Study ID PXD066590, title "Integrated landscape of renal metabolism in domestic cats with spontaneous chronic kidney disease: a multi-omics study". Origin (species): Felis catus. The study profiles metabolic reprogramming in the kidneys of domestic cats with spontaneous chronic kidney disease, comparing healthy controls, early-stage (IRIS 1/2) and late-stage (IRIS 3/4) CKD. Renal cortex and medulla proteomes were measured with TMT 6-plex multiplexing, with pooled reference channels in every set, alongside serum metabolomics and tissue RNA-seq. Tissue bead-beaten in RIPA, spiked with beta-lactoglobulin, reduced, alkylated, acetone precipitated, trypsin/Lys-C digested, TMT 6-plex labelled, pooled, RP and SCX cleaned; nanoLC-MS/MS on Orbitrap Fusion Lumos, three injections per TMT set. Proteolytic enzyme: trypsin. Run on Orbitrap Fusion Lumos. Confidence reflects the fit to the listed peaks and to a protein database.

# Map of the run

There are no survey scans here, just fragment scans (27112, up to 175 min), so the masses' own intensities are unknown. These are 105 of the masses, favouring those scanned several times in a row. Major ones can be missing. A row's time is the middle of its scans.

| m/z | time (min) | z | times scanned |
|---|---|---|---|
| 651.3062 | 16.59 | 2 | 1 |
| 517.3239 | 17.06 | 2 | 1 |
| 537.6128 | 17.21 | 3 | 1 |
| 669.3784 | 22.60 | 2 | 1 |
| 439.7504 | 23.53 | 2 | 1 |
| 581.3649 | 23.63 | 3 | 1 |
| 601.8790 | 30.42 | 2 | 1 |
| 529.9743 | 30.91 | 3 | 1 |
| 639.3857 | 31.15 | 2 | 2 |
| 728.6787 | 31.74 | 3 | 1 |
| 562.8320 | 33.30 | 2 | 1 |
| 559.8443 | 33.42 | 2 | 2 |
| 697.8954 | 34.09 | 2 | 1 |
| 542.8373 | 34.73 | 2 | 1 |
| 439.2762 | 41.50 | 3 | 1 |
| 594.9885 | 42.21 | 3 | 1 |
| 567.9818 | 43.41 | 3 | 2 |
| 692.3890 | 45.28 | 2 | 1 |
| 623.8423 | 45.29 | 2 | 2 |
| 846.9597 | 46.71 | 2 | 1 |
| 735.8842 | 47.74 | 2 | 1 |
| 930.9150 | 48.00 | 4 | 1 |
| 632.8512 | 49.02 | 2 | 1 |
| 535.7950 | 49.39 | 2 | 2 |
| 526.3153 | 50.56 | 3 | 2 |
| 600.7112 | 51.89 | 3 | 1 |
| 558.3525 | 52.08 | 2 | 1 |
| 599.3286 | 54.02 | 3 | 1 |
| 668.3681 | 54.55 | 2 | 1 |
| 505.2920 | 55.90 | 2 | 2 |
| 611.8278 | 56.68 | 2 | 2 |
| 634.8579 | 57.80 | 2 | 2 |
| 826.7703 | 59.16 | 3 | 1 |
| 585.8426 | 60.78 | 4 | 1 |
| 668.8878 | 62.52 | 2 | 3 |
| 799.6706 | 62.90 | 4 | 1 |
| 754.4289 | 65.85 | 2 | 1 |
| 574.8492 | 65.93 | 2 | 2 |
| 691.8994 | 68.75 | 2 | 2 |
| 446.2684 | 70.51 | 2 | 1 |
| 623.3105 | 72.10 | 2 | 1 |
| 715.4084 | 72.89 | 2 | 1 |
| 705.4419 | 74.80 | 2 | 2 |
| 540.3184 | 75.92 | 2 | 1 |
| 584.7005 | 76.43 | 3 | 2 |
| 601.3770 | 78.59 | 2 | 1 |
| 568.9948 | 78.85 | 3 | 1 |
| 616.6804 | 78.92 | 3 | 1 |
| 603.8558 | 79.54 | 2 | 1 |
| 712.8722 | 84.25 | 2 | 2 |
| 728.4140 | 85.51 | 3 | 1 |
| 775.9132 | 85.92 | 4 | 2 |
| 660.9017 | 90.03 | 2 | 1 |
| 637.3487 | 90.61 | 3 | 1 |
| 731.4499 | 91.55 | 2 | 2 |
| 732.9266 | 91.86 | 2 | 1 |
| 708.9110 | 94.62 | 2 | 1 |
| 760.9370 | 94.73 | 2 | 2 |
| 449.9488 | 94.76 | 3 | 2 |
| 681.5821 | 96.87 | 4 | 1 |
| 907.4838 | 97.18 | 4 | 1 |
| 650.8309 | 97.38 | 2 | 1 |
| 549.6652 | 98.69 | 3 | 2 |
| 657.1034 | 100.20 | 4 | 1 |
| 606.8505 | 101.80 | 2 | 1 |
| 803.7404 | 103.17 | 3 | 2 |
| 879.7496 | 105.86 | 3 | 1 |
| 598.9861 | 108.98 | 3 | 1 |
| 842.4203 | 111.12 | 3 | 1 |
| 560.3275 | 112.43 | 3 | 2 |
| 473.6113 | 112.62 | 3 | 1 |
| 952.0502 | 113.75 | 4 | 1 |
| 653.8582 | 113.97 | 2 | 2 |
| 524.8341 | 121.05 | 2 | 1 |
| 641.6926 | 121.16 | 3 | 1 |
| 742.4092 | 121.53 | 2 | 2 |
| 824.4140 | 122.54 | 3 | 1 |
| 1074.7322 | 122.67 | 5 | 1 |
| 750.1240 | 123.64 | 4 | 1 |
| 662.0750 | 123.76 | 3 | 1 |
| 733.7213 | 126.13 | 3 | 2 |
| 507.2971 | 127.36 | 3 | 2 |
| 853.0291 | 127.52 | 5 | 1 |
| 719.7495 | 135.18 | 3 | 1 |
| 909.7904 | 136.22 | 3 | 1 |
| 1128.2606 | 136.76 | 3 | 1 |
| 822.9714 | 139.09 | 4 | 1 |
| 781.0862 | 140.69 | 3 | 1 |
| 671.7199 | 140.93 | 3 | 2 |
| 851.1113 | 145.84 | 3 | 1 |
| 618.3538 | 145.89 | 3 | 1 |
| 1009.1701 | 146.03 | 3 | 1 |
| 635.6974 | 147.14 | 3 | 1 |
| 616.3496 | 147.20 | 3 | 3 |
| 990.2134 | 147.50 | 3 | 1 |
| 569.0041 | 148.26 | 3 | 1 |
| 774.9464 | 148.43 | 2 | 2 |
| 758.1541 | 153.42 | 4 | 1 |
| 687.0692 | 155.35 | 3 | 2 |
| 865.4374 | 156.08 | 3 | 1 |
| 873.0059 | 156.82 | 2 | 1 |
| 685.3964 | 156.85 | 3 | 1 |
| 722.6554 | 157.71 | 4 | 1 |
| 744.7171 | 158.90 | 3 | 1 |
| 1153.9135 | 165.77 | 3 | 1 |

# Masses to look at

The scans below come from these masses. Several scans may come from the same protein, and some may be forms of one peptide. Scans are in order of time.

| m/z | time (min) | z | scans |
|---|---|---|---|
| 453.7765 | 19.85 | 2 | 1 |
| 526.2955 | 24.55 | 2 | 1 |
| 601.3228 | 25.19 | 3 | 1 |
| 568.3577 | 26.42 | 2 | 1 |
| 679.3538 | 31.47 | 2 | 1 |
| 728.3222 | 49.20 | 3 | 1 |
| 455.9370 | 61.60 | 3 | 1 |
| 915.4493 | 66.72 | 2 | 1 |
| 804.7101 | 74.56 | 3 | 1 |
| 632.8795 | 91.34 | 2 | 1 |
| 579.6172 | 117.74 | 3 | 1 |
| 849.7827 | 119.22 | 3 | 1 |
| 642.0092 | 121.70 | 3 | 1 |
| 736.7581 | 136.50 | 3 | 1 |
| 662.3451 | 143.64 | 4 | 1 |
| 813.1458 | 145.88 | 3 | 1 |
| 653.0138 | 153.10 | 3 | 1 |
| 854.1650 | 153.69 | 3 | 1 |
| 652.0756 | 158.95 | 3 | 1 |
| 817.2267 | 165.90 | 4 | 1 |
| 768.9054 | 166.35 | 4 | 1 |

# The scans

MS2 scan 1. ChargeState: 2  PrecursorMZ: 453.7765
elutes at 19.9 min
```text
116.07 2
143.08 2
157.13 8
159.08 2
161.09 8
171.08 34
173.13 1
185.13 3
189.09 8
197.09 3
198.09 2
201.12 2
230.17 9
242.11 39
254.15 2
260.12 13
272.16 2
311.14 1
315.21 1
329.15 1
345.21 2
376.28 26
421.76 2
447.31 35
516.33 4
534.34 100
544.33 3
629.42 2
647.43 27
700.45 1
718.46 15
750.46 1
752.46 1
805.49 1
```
Peak annotations: y1 = 376.28, y2 = 447.31, y3 = 534.34, y4 = 647.43, y5 = 718.46, y6 = 805.49, b2 = 189.09, b3 = 260.12, y3-H2O = 516.33, y4-H2O = 629.42, y4-H2O++ = 315.21, y5-H2O = 700.45, b2-H2O = 171.08, b3-H2O = 242.11, a2 = 161.09, int AL-CO = 157.13, int SA = 159.08, int LS-CO = 173.13, int AL = 185.13, int LS = 201.12, int SAL-H2O = 254.15, int SAL = 272.16, cleaved tag = 230.17
Candidate peptides:
1) TSALSAK[+229.1629] (confidence 99%)
Protein: Vitamin D-binding protein (GC, A0ABI7XRM3)

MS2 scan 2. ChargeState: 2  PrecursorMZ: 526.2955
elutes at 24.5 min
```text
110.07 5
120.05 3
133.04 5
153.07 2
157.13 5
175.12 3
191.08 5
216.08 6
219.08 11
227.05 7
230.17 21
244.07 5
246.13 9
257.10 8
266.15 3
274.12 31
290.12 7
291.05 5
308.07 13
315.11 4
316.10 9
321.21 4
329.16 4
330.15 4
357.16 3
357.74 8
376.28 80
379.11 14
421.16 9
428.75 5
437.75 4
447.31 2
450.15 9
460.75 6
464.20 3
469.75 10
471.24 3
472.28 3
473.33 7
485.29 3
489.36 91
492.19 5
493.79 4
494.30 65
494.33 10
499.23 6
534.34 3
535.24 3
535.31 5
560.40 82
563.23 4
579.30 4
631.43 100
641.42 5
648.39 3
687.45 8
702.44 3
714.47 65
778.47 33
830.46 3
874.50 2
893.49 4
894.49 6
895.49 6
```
Peak annotations: y1 = 376.28, y2 = 489.36, y3 = 560.40, y4 = 631.43, y5 = 778.47, y6++ = 469.75, b2 = 274.12, b3 = 421.16, b4 = 492.19, b5 = 563.23, y5-CH4SO = 714.47, y6-CH4SO = 874.50, y6-CH4SO++ = 437.75, b3-CH4SO = 357.16, b5-CH4SO = 499.23, a2 = 246.13, a4 = 464.20, a5 = 535.24, precursor-CH4SO++ = 494.30, int M[+15.9949]A-CO = 191.08, int M[+15.9949]A = 219.08, int M[+15.9949]AA = 290.12, int C[+57.0215]M[+15.9949] = 308.07, int C[+57.0215]M[+15.9949]A = 379.11, int C[+57.0215]M[+15.9949]AA = 450.15, C(cam) immonium = 133.04, cleaved tag = 230.17
Candidate peptides:
1) LC[+57.0215]M[+15.9949]AALK[+229.1629] (confidence 99%)
Protein: Vitamin D-binding protein (GC, A0ABI7XRM3)

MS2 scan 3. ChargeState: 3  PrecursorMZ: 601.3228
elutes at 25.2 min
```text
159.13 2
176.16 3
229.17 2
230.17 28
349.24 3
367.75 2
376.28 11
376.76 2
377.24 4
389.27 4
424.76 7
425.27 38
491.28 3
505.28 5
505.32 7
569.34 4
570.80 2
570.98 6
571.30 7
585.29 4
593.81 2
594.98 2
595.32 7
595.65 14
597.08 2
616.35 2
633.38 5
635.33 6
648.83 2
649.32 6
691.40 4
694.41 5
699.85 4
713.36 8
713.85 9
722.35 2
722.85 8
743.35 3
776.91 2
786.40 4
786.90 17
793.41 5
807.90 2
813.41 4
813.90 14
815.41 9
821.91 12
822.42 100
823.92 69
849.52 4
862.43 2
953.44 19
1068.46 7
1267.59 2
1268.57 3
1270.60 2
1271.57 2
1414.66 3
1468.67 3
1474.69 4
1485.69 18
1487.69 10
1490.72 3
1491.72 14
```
Peak annotations: y1 = 376.28, y2 = 505.32, y3 = 633.38, y4 = 793.41, y5 = 953.44, y6 = 1068.46, y7++ = 713.36, b1 = 377.24, b2++ = 367.75, b3 = 849.52, b3++ = 425.27, b4++ = 505.28, b5++ = 585.29, b6++ = 649.32, b7++ = 713.85, y3-NH3 = 616.35, a1 = 349.24, precursor-H2O+++ = 595.32, precursor-NH3+++ = 595.65, cleaved tag = 230.17
Candidate peptides:
1) [+229.1629]-FK[+229.1629]DC[+57.0215]C[+57.0215]QEK[+229.1629] (confidence 99%)
Protein: Vitamin D-binding protein (GC, A0ABI7XRM3)

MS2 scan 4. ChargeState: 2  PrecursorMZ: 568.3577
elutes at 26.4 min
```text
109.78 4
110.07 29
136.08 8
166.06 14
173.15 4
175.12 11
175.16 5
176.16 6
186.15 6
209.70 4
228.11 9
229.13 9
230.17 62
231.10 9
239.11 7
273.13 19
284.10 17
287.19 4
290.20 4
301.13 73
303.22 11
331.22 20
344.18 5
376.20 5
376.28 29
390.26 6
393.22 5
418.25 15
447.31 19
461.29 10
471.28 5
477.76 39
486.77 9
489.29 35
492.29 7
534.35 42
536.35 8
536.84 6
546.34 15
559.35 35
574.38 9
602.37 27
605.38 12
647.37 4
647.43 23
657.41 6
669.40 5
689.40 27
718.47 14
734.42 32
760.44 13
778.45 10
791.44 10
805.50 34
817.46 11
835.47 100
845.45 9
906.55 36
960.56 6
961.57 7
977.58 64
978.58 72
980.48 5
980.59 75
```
Relative to scan 1, this peptide measures about 229.16 Da heavier. Recurring here: that scan's y1, y2, y3, y4, y5 and y6. Shifted by that mass: scan 1's b2 to 418.25, b3 to 489.29.
Peak annotations: y1 = 376.28, y2 = 447.31, y3 = 534.35, y4 = 647.43, y5 = 718.47, y6 = 805.50, b1 = 331.22, b2 = 418.25, b3 = 489.29, b4 = 602.37, b5 = 689.40, b6 = 760.44, b3-H2O = 471.28, a1 = 303.22, a2 = 390.26, a3 = 461.29, a4 = 574.38, precursor-H2O++ = 559.35, cleaved tag = 230.17
Candidate peptides:
1) [+229.1629]-TSALSAK[+229.1629] (confidence 99%)
Protein: Vitamin D-binding protein (GC, A0ABI7XRM3)

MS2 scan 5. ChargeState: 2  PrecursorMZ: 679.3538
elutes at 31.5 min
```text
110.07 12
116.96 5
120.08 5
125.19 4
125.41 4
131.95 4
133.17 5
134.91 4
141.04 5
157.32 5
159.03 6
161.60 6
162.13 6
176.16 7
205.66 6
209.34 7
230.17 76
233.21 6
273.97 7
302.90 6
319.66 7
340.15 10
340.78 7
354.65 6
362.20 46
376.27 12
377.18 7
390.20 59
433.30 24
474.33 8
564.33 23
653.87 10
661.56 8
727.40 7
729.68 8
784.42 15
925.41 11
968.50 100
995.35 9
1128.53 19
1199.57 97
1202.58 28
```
Peak annotations: y1 = 376.27, y2 = 433.30, y3 = 564.33, y4 = 727.40, y5 = 784.42, y7 = 968.50, b1 = 390.20, b6 = 925.41, a1 = 362.20, cleaved tag = 230.17
Candidate peptides:
1) [+229.1629]-C[+57.0215]PSGYMGK[+229.1629] (confidence 99%)
Protein: EGF-like domain-containing protein (LRP2, A0ABI8A380)

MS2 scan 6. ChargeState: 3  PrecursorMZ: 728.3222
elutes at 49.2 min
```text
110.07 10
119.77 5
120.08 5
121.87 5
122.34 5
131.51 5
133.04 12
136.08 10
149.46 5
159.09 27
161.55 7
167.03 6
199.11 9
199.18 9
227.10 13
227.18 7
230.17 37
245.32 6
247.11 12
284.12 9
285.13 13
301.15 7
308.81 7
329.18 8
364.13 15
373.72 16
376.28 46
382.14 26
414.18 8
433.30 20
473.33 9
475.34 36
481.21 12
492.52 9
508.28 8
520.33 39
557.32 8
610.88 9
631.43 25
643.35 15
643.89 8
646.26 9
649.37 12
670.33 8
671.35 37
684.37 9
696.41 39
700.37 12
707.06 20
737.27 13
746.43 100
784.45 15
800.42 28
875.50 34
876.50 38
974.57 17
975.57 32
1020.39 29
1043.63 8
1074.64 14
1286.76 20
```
Peak annotations: y1 = 376.28, y2 = 433.30, y3 = 520.33, y4 = 649.37, y5 = 746.43, y5++ = 373.72, b2 = 285.13, b3 = 414.18, b5 = 737.27, b8 = 1020.39, int PGE = 284.12, H immonium = 110.07, F immonium = 120.08, C(cam) immonium = 133.04, Y immonium = 136.08, W immonium = 159.09, cleaved tag = 230.17
Candidate peptides:
1) FHEC[+57.0215]YPGEWAC[+57.0215]PESGK[+229.1629] (confidence 99%)
Protein: EGF-like domain-containing protein (LRP2, A0ABI8A380)

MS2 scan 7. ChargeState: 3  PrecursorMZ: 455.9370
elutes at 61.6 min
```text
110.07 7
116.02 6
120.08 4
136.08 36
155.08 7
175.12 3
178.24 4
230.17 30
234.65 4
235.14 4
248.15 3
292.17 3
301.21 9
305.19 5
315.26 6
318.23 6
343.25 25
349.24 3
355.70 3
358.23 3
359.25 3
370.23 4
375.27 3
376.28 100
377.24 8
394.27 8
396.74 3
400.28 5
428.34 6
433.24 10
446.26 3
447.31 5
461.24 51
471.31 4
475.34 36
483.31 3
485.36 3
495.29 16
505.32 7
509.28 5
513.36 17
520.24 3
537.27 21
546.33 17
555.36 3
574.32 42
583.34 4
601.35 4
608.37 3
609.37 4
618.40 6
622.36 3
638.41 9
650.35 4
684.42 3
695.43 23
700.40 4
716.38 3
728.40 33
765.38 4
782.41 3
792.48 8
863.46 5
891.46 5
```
Peak annotations: y1 = 376.28, y2 = 475.34, y3 = 638.41, y4 = 695.43, y5 = 792.48, y5++ = 396.74, b1 = 301.21, b2 = 461.24, b3 = 574.32, b5 = 728.40, b6 = 891.46, y1-NH3 = 359.25, a2 = 433.24, a3 = 546.33, a5 = 700.40, a6 = 863.46, int PG = 155.08, Y immonium = 136.08, cleaved tag = 230.17
Candidate peptides:
1) [+229.1629]-AC[+57.0215]LPGYVK[+229.1629] (confidence 99%)
Protein: EGF-like domain-containing protein (LRP2, A0ABI8A380)

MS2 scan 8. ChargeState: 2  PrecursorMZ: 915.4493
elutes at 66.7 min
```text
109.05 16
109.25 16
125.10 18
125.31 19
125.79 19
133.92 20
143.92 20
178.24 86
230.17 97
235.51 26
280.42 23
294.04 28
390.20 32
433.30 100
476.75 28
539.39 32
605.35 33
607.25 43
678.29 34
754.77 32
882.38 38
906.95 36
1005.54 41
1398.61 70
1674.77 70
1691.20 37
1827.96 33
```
Peak annotations: y2 = 433.30, y4 = 605.35, y8 = 1005.54, b1 = 390.20, b3 = 607.25, b4 = 678.29, b6 = 882.38, precursor-NH3++ = 906.95, cleaved tag = 230.17
Candidate peptides:
1) [+229.1629]-C[+57.0215]GC[+57.0215]AFGTLEGDGK[+229.1629] (confidence 99%)
Protein: EGF-like domain-containing protein (LRP2, A0ABI8A380)

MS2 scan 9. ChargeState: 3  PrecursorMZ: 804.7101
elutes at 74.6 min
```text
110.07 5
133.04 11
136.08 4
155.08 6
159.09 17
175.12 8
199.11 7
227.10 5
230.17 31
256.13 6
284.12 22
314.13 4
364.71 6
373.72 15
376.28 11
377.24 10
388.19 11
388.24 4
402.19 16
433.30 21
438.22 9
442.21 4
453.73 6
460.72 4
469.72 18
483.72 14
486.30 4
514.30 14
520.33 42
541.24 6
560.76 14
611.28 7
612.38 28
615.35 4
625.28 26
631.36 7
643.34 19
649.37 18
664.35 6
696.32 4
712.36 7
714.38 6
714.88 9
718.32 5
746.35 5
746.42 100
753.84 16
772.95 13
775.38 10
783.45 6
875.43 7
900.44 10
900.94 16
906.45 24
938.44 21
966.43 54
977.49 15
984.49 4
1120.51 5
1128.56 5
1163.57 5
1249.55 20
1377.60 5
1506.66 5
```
Relative to scan 6, the neutral mass is about 229.16 Da heavier. The peaks in common include that scan's y1, y2, y3, y4, y5 and y5++. Moved by the same mass: scan 6's b2 to 514.30, b3 to 643.34, b5 to 966.43, b8 to 1249.55.
Peak annotations: y1 = 376.28, y2 = 433.30, y3 = 520.33, y4 = 649.37, y5 = 746.42, y5++ = 373.72, y6 = 906.45, y6++ = 453.73, y7 = 977.49, y8 = 1163.57, b1 = 377.24, b2 = 514.30, b3 = 643.34, b4++ = 402.19, b5 = 966.43, b5++ = 483.72, b7 = 1120.51, b7++ = 560.76, b8 = 1249.55, b8++ = 625.28, b9++ = 718.32, b10 = 1506.66, b10++ = 753.84, y4-H2O = 631.36, y5-H2O++ = 364.71, a2 = 486.30, a3 = 615.35, a5 = 938.44, int PG = 155.08, int PE-CO = 199.11, int PE = 227.10, int PGE = 284.12, int PES = 314.13, int PGEWA = 541.24, H immonium = 110.07, C(cam) immonium = 133.04, Y immonium = 136.08, W immonium = 159.09, cleaved tag = 230.17
Candidate peptides:
1) [+229.1629]-FHEC[+57.0215]YPGEWAC[+57.0215]PESGK[+229.1629] (confidence 99%)
Protein: EGF-like domain-containing protein (LRP2, A0ABI8A380)

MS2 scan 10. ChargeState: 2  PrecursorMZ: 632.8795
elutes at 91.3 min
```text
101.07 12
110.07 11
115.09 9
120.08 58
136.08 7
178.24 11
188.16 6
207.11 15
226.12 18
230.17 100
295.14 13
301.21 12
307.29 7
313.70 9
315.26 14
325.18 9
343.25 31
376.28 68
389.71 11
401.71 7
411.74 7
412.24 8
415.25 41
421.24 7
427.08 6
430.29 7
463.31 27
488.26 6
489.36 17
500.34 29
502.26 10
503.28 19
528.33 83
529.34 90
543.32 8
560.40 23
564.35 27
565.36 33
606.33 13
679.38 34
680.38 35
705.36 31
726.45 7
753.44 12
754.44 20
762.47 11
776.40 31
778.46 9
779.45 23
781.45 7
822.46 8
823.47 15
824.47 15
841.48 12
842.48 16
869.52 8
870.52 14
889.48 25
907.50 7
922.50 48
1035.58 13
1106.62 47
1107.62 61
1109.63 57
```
Compared with scan 2, the neutral mass is about 213.17 Da heavier. The peaks in common include that scan's y1, y2 and y3. Moved by the same mass: that scan's b4 to 705.36, b5 to 776.40.
Peak annotations: y1 = 376.28, y2 = 489.36, y3 = 560.40, y5 = 762.47, y6 = 922.50, b1 = 343.25, b2 = 503.28, b4 = 705.36, b5 = 776.40, b6 = 889.48, a1 = 315.26, a3 = 606.33, cleaved tag = 230.17
Candidate peptides:
1) [+229.1629]-LC[+57.0215]MAALK[+229.1629] (confidence 98%)
Protein: Vitamin D-binding protein (GC, A0ABI7XRM3)

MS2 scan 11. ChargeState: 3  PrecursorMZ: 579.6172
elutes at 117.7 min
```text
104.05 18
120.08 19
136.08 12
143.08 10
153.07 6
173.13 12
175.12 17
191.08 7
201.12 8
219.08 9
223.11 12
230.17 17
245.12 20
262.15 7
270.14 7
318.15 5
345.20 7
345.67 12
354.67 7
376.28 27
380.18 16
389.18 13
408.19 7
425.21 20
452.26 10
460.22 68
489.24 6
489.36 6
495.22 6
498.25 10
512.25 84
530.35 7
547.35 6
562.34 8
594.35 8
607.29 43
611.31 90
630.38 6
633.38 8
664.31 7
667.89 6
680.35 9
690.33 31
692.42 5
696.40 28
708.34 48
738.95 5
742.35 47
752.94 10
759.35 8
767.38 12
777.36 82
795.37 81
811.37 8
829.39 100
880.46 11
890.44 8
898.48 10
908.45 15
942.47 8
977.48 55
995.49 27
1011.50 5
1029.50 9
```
Peak annotations: y1 = 175.12, y2 = 262.15, y3 = 425.21, y4 = 512.25, y5 = 611.31, y6 = 742.35, y7 = 829.39, y8 = 942.47, y9 = 1029.50, b1 = 345.20, b2 = 460.22, b3 = 607.29, b4 = 708.34, b5 = 795.37, b6 = 908.45, b7 = 995.49, y2-NH3 = 245.12, y3-NH3 = 408.19, y4-NH3 = 495.22, y7-H2O = 811.37, b4-H2O = 690.33, b5-H2O = 777.36, b6-H2O = 890.44, b7-H2O = 977.48, a4 = 680.35, a5 = 767.38, a6 = 880.46, int SL-CO = 173.13, int SM-CO = 191.08, int SL = 201.12, int SM = 219.08, int SMV = 318.15, M immonium = 104.05, F immonium = 120.08, Y immonium = 136.08, cleaved tag = 230.17
Candidate peptides:
1) [+229.1629]-DDFTSLSMVSYSR (confidence 99%)
Protein: Vitamin D-binding protein (GC, A0ABI7XRM3)

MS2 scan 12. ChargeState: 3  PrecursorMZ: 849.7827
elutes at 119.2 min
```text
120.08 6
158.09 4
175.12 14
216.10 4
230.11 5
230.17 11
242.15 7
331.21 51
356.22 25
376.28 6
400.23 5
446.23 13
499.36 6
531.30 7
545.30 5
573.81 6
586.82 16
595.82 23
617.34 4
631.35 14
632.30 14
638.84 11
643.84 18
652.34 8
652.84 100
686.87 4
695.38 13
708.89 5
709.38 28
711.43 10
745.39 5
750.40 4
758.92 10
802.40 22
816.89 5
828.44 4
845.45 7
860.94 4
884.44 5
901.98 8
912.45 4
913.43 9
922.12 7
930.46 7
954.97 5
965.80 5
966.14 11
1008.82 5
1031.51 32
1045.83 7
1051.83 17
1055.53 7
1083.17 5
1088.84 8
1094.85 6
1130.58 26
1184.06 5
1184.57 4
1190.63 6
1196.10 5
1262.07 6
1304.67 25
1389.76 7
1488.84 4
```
Peak annotations: y1 = 175.12, y3 = 331.21, y4 = 446.23, y6 = 632.30, y7 = 745.39, y8 = 802.40, y9 = 930.46, y10 = 1031.51, y11 = 1130.58, b2 = 499.36, b4 = 711.43, b4++ = 356.22, b8++ = 545.30, b9 = 1190.63, b9++ = 595.82, b10 = 1304.67, b10++ = 652.84, b11++ = 709.38, b12++ = 758.92, b15++ = 901.98, y1-NH3 = 158.09, y9-H2O = 912.45, y9-NH3 = 913.43, b9-H2O++ = 586.82, b10-H2O++ = 643.84, b12-NH3++ = 750.40, int TN = 216.10, int TQ = 230.11, F immonium = 120.08, cleaved tag = 230.17
Candidate peptides:
1) [+229.1629]-IRPDGSSFTNIVTQGIGEN[+0.9840]GVR (confidence 99%)
Protein: EGF-like domain-containing protein (LRP2, A0ABI8A380)

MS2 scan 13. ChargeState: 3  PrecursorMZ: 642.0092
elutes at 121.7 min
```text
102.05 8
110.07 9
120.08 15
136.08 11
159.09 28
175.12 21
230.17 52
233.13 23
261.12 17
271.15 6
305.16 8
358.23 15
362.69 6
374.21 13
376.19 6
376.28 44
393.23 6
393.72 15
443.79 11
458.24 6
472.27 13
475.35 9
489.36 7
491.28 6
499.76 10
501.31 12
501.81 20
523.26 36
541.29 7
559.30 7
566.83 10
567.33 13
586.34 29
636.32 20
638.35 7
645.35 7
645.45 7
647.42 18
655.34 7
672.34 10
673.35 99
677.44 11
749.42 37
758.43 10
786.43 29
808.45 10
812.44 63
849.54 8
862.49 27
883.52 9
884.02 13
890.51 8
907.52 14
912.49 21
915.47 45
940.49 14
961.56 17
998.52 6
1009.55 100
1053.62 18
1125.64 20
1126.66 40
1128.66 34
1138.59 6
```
Peak annotations: y1 = 175.12, y3 = 376.19, y4 = 523.26, y7 = 912.49, y8 = 1009.55, y9 = 1138.59, b1 = 358.23, b2 = 472.27, b3 = 559.30, b4 = 673.35, b5 = 786.43, b6 = 915.47, y2-H2O = 271.15, b3-H2O = 541.29, b4-H2O = 655.34, a4 = 645.35, a5 = 758.43, int PY-CO = 233.13, int PY = 261.12, int PYL = 374.21, E immonium = 102.05, F immonium = 120.08, Y immonium = 136.08, cleaved tag = 230.17
Candidate peptides:
1) [+229.1629]-QNSNIEPYLIFSNR (confidence 99%)
Protein: EGF-like domain-containing protein (LRP2, A0ABI8A380)

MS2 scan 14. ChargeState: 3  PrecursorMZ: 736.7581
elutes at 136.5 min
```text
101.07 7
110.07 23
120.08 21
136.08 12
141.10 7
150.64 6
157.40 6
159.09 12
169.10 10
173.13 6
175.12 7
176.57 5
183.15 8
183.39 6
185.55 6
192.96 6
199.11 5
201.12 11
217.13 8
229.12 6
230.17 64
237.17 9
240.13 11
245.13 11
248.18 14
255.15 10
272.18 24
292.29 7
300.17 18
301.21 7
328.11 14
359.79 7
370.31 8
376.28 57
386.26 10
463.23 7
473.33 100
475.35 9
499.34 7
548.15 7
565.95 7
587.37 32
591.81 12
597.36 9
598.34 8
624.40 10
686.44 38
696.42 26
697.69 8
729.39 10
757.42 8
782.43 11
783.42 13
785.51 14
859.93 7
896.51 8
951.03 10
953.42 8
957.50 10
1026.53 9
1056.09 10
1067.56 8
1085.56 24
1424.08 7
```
Peak annotations: y1 = 376.28, y2 = 473.33, y2++ = 237.17, y3 = 587.37, y4 = 686.44, y5 = 785.51, b2 = 300.17, b6 = 729.39, b8 = 957.50, b9 = 1085.56, b9-H2O = 1067.56, a2 = 272.18, int PA-CO = 141.10, int PA = 169.10, int IS-CO = 173.13, int IS = 201.12, int LD = 229.12, int PAA = 240.13, Q immonium = 101.07, W immonium = 159.09, cleaved tag = 230.17
Candidate peptides:
1) WLISTQLDQPAAVVVNPK[+229.1629] (confidence 99%)
Protein: EGF-like domain-containing protein (LRP2, A0ABI8A380)

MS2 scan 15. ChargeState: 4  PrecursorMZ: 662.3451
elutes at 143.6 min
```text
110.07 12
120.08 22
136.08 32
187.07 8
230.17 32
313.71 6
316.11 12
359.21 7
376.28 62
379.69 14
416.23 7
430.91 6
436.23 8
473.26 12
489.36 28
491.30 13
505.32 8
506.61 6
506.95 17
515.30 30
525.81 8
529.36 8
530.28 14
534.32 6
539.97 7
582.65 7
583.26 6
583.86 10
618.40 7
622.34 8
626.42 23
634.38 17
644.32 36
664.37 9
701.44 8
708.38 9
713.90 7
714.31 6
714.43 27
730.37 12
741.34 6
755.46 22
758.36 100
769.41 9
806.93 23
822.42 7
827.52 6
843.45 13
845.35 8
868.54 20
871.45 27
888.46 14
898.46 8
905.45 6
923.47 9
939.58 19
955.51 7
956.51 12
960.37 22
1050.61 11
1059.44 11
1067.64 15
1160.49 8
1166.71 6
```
Peak annotations: y1 = 376.28, y2 = 489.36, y3 = 626.42, y3++ = 313.71, y4 = 755.46, y5 = 868.54, y6 = 939.58, y7 = 1067.64, y7++ = 534.32, y8 = 1166.71, y8++ = 583.86, y10++ = 713.90, y12++ = 806.93, y13++ = 888.46, b1 = 359.21, b2 = 416.23, b3 = 473.26, b4 = 530.28, b5 = 644.32, b6 = 758.36, b7 = 871.45, y7-NH3 = 1050.61, y7-NH3++ = 525.81, y11-H2O++ = 769.41, b6-NH3 = 741.34, a6 = 730.37, a7 = 843.45, int GE = 187.07, int GEE = 316.11, H immonium = 110.07, Y immonium = 136.08, cleaved tag = 230.17
Candidate peptides:
1) [+229.1629]-EGGGNNLYGEEMVQALEHLK[+229.1629] (confidence 99%)
Protein: Glutathione synthetase (GSS, A0ABI8A7W8)
Looks chimeric with: [+229.1629]-TVVGQITVDMMYGGMR (3+, m/z 663.01): b3 = 529.36, y5 = 583.26, y6 = 714.31, b5 = 714.43, b6 = 827.52, y7 = 845.35, y8 = 960.37, y9 = 1059.44, y10 = 1160.49

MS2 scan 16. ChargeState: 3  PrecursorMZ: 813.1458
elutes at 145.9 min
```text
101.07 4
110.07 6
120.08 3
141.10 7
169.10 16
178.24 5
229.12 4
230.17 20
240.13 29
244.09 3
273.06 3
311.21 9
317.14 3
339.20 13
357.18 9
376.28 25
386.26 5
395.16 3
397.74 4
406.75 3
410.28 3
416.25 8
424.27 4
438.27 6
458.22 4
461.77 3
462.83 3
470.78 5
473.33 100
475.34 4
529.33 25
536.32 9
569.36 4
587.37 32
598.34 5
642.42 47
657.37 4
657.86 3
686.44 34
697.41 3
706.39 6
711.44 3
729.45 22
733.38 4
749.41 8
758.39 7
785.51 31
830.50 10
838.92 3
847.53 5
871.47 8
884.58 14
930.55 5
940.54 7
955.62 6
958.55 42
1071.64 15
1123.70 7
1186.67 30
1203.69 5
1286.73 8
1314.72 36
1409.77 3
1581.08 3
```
Against scan 14, the neutral mass is about 229.16 Da heavier. Recurring here: that scan's y1, y2, y3, y4 and y5. Moved by the same mass: scan 14's b2 to 529.33, b6 to 958.55, b8 to 1186.67, b9 to 1314.72.
Peak annotations: y1 = 376.28, y2 = 473.33, y3 = 587.37, y4 = 686.44, y5 = 785.51, y6 = 884.58, y7 = 955.62, y9 = 1123.70, b1 = 416.25, b2 = 529.33, b3 = 642.42, b4 = 729.45, b5 = 830.50, b6 = 958.55, b7 = 1071.64, b8 = 1186.67, b9 = 1314.72, y3-H2O = 569.36, b4-H2O = 711.44, b6-H2O = 940.54, a9 = 1286.73, int PA-CO = 141.10, int PA = 169.10, int LD = 229.12, int PAA = 240.13, int DQ = 244.09, int STQ = 317.14, int PAAV = 339.20, int QLD = 357.18, int PAAVV = 438.27, int TQLD = 458.22, Q immonium = 101.07, cleaved tag = 230.17
Candidate peptides:
1) [+229.1629]-WLISTQLDQPAAVVVNPK[+229.1629] (confidence 99%)
Protein: EGF-like domain-containing protein (LRP2, A0ABI8A380)

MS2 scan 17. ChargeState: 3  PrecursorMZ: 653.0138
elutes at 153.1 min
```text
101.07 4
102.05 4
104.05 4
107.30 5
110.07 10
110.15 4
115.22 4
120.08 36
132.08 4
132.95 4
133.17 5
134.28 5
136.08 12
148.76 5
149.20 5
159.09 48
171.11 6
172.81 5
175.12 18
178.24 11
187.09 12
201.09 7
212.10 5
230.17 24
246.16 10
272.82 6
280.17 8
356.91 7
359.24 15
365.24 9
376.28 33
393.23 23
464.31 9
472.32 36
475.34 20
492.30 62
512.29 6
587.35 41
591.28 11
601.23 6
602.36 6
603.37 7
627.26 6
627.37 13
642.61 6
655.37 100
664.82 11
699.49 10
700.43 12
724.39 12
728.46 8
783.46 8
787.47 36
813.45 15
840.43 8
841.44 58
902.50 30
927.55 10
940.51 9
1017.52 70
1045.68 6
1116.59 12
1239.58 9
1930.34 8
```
Peak annotations: y1 = 175.12, y2 = 246.16, y3 = 359.24, y4 = 472.32, y5 = 587.35, y6 = 700.43, y7 = 787.47, y8 = 902.50, y9 = 1017.52, y10 = 1116.59, b1 = 393.23, b2 = 492.30, b3 = 655.37, b4 = 841.44, b5 = 940.51, b8-H2O = 1239.58, a1 = 365.24, a2 = 464.31, a3 = 627.37, a4 = 813.45, Y immonium = 136.08, W immonium = 159.09, cleaved tag = 230.17
Candidate peptides:
1) [+229.1629]-YVYWVDDSLDIIAR (confidence 99%)
Protein: EGF-like domain-containing protein (LRP2, A0ABI8A380)

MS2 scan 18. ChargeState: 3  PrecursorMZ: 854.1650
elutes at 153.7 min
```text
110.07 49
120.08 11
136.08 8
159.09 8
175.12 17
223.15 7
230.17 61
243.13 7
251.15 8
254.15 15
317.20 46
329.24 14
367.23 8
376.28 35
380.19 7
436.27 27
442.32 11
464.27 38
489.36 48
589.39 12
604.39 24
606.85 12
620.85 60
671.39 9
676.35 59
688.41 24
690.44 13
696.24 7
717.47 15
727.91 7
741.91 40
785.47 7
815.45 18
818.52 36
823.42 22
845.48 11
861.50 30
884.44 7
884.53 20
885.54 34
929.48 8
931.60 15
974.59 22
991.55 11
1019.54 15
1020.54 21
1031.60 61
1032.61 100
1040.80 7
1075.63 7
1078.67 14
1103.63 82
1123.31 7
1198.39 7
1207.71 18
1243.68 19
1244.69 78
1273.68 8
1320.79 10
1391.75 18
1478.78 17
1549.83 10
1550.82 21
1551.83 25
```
Peak annotations: y1 = 376.28, y2 = 489.36, y3 = 604.39, y4 = 717.47, y5 = 818.52, y6 = 931.60, y7 = 1078.67, y8 = 1207.71, y9 = 1320.79, b1 = 329.24, b2 = 442.32, b3 = 589.39, b4 = 690.44, b6 = 861.50, b7 = 974.59, b8 = 1103.63, b9++ = 620.85, b11++ = 741.91, b12++ = 815.45, a8 = 1075.63, int LEH = 380.19, H immonium = 110.07, F immonium = 120.08, cleaved tag = 230.17
Candidate peptides:
1) [+229.1629]-VLFTGNLEHLEFITLDIK[+229.1629] (confidence 99%)
Protein: EGF-like domain-containing protein (LRP2, A0ABI8A380)

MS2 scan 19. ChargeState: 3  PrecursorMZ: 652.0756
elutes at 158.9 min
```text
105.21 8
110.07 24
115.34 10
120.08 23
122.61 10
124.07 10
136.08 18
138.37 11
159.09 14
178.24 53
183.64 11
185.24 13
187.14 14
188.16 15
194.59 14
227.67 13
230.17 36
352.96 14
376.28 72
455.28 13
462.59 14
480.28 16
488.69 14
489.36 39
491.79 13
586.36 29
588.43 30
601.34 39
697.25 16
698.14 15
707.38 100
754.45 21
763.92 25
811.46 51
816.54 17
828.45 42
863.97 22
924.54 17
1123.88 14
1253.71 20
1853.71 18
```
Peak annotations: y1 = 376.28, y2 = 489.36, y3 = 588.43, y5 = 816.54, b3 = 586.36, b5 = 754.45, b6 = 811.46, b7 = 924.54, b10 = 1253.71, W immonium = 159.09, cleaved tag = 230.17
Candidate peptides:
1) [+229.1629]-LGWPAGITLDIVLK[+229.1629] (confidence 99%)
Protein: EGF-like domain-containing protein (LRP2, A0ABI8A380)

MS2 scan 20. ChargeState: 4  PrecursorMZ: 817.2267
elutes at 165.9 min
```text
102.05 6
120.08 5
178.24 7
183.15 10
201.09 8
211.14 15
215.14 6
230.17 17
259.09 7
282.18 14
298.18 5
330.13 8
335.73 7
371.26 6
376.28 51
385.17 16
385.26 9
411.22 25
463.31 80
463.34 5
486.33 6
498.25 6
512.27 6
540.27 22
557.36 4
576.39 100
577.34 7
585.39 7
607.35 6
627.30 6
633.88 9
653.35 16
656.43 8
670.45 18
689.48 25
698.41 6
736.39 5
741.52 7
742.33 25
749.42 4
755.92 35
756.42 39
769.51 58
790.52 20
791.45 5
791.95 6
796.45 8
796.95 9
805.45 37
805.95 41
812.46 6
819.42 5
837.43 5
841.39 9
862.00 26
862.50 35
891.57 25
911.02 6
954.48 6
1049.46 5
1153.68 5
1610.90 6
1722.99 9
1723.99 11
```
Peak annotations: y1 = 376.28, y2 = 463.31, y3 = 576.39, y4 = 689.48, y5 = 790.52, y6 = 891.57, b4 = 670.45, b4++ = 335.73, b5 = 769.51, b5++ = 385.26, b9 = 1153.68, b9++ = 577.34, b10++ = 633.88, b11++ = 698.41, b12++ = 755.92, b13++ = 805.45, b14 = 1722.99, b14++ = 862.00, b13-H2O++ = 796.45, a5 = 741.52, int LP-CO = 183.15, int AE = 201.09, int LP = 211.14, int IT = 215.14, int EE = 259.09, int PLA = 282.18, int VPT = 298.18, int AEE = 330.13, int PTAD = 385.17, int PLAE = 411.22, int QK[+229.1629] = 486.33, int PTADL = 498.25, int PLAEE = 540.27, int AQK[+229.1629] = 557.36, int QK[+229.1629]V = 585.39, int PTADLE = 627.30, int PLAEEI = 653.35, int AQK[+229.1629]V = 656.43, E immonium = 102.05, cleaved tag = 230.17, b12++ isotope = 756.42, b13-H2O++ isotope = 796.95, b13++ isotope = 805.95, b14++ isotope = 862.50, b14 isotope = 1723.99
Candidate peptides:
1) LAQK[+229.1629]VPTADLEDVLPLAEEITTILSK[+229.1629] (confidence 99%)
Protein: Vitamin D-binding protein (GC, A0ABI7XRM3)

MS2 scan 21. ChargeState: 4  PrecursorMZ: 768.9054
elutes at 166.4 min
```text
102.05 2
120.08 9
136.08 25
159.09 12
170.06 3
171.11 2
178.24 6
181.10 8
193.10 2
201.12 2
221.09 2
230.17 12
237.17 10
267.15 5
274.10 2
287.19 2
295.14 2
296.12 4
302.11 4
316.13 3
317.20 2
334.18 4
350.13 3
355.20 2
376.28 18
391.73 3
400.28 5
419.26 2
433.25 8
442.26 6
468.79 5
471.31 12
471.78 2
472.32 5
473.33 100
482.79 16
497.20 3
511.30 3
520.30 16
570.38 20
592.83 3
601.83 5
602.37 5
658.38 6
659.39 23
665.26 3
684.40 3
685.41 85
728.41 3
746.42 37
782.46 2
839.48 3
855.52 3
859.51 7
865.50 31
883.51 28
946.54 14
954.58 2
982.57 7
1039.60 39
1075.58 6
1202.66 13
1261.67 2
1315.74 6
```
Peak annotations: y1 = 376.28, y2 = 473.33, y2++ = 237.17, y3 = 602.37, y4 = 659.39, y5 = 746.42, y6 = 859.51, y7 = 946.54, y8 = 1075.58, y9 = 1261.67, b1 = 287.19, b2 = 400.28, b3 = 471.31, b4 = 570.38, b5 = 685.41, b6 = 782.46, b7 = 883.51, b8 = 982.57, b9 = 1039.60, b10 = 1202.66, b11 = 1315.74, y5-H2O = 728.41, b7-H2O = 865.50, a7 = 855.52, a8 = 954.58, int AV = 171.11, int GY-CO = 193.10, int TV = 201.12, int GY = 221.09, int FF-CO = 267.15, int SGE = 274.10, int FF = 295.14, int DW = 302.11, int WE = 316.13, int GYL = 334.18, int FSD = 350.13, int PTVG = 355.20, int FFSD = 497.20, E immonium = 102.05, F immonium = 120.08, Y immonium = 136.08, W immonium = 159.09, cleaved tag = 230.17
Candidate peptides:
1) [+229.1629]-GIAVDPTVGYLFFSDWESLSGEPK[+229.1629] (confidence 99%)
Protein: EGF-like domain-containing protein (LRP2, A0ABI8A380)

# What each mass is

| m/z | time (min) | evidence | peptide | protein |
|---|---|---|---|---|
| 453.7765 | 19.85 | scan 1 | TSALSAK[+229.1629] | Vitamin D-binding protein (A0ABI7XRM3) |
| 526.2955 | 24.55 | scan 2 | LC[+57.0215]M[+15.9949]AALK[+229.1629] | Vitamin D-binding protein (A0ABI7XRM3) |
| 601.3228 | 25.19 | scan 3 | [+229.1629]-FK[+229.1629]DC[+57.0215]C[+57.0215]QEK[+229.1629] | Vitamin D-binding protein (A0ABI7XRM3) |
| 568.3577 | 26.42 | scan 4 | [+229.1629]-TSALSAK[+229.1629] | Vitamin D-binding protein (A0ABI7XRM3) |
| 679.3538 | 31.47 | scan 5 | [+229.1629]-C[+57.0215]PSGYMGK[+229.1629] | LRP2 |
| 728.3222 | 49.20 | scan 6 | FHEC[+57.0215]YPGEWAC[+57.0215]PESGK[+229.1629] | LRP2 |
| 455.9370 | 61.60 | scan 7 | [+229.1629]-AC[+57.0215]LPGYVK[+229.1629] | LRP2 |
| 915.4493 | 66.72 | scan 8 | [+229.1629]-C[+57.0215]GC[+57.0215]AFGTLEGDGK[+229.1629] | LRP2 |
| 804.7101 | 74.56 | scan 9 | [+229.1629]-FHEC[+57.0215]YPGEWAC[+57.0215]PESGK[+229.1629] | LRP2 |
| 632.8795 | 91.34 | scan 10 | [+229.1629]-LC[+57.0215]MAALK[+229.1629] | Vitamin D-binding protein (A0ABI7XRM3) |
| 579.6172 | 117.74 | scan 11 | [+229.1629]-DDFTSLSMVSYSR | Vitamin D-binding protein (A0ABI7XRM3) |
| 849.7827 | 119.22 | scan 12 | [+229.1629]-IRPDGSSFTNIVTQGIGEN[+0.9840]GVR | LRP2 |
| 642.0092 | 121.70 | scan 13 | [+229.1629]-QNSNIEPYLIFSNR | LRP2 |
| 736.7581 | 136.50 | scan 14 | WLISTQLDQPAAVVVNPK[+229.1629] | LRP2 |
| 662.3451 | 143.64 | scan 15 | [+229.1629]-EGGGNNLYGEEMVQALEHLK[+229.1629] | GSS |
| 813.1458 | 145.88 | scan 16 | [+229.1629]-WLISTQLDQPAAVVVNPK[+229.1629] | LRP2 |
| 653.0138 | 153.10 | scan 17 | [+229.1629]-YVYWVDDSLDIIAR | LRP2 |
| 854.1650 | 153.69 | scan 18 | [+229.1629]-VLFTGNLEHLEFITLDIK[+229.1629] | LRP2 |
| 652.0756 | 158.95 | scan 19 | [+229.1629]-LGWPAGITLDIVLK[+229.1629] | LRP2 |
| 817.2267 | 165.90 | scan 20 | LAQK[+229.1629]VPTADLEDVLPLAEEITTILSK[+229.1629] | Vitamin D-binding protein (A0ABI7XRM3) |
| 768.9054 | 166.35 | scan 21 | [+229.1629]-GIAVDPTVGYLFFSDWESLSGEPK[+229.1629] | LRP2 |

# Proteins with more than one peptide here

- Scans 1, 2, 3, 4, 10, 11 and 20: 5 peptides of Vitamin D-binding protein (GC, A0ABI7XRM3). These scans cover residues 38-50, 88-94, 121-127, 239-264 and 296-303 of its 474 residues.
- Scans 5, 6, 7, 8, 9, 12, 13, 14, 16, 17, 18, 19 and 21: 11 peptides of EGF-like domain-containing protein (LRP2, A0ABI8A380). These scans cover residues 263-278, 512-535, 554-567, 1915-1932, 2128-2149, 2248-2261, 2369-2381, 2821-2828, 3193-3206, 4176-4193 and 4399-4406 of its 4651 residues.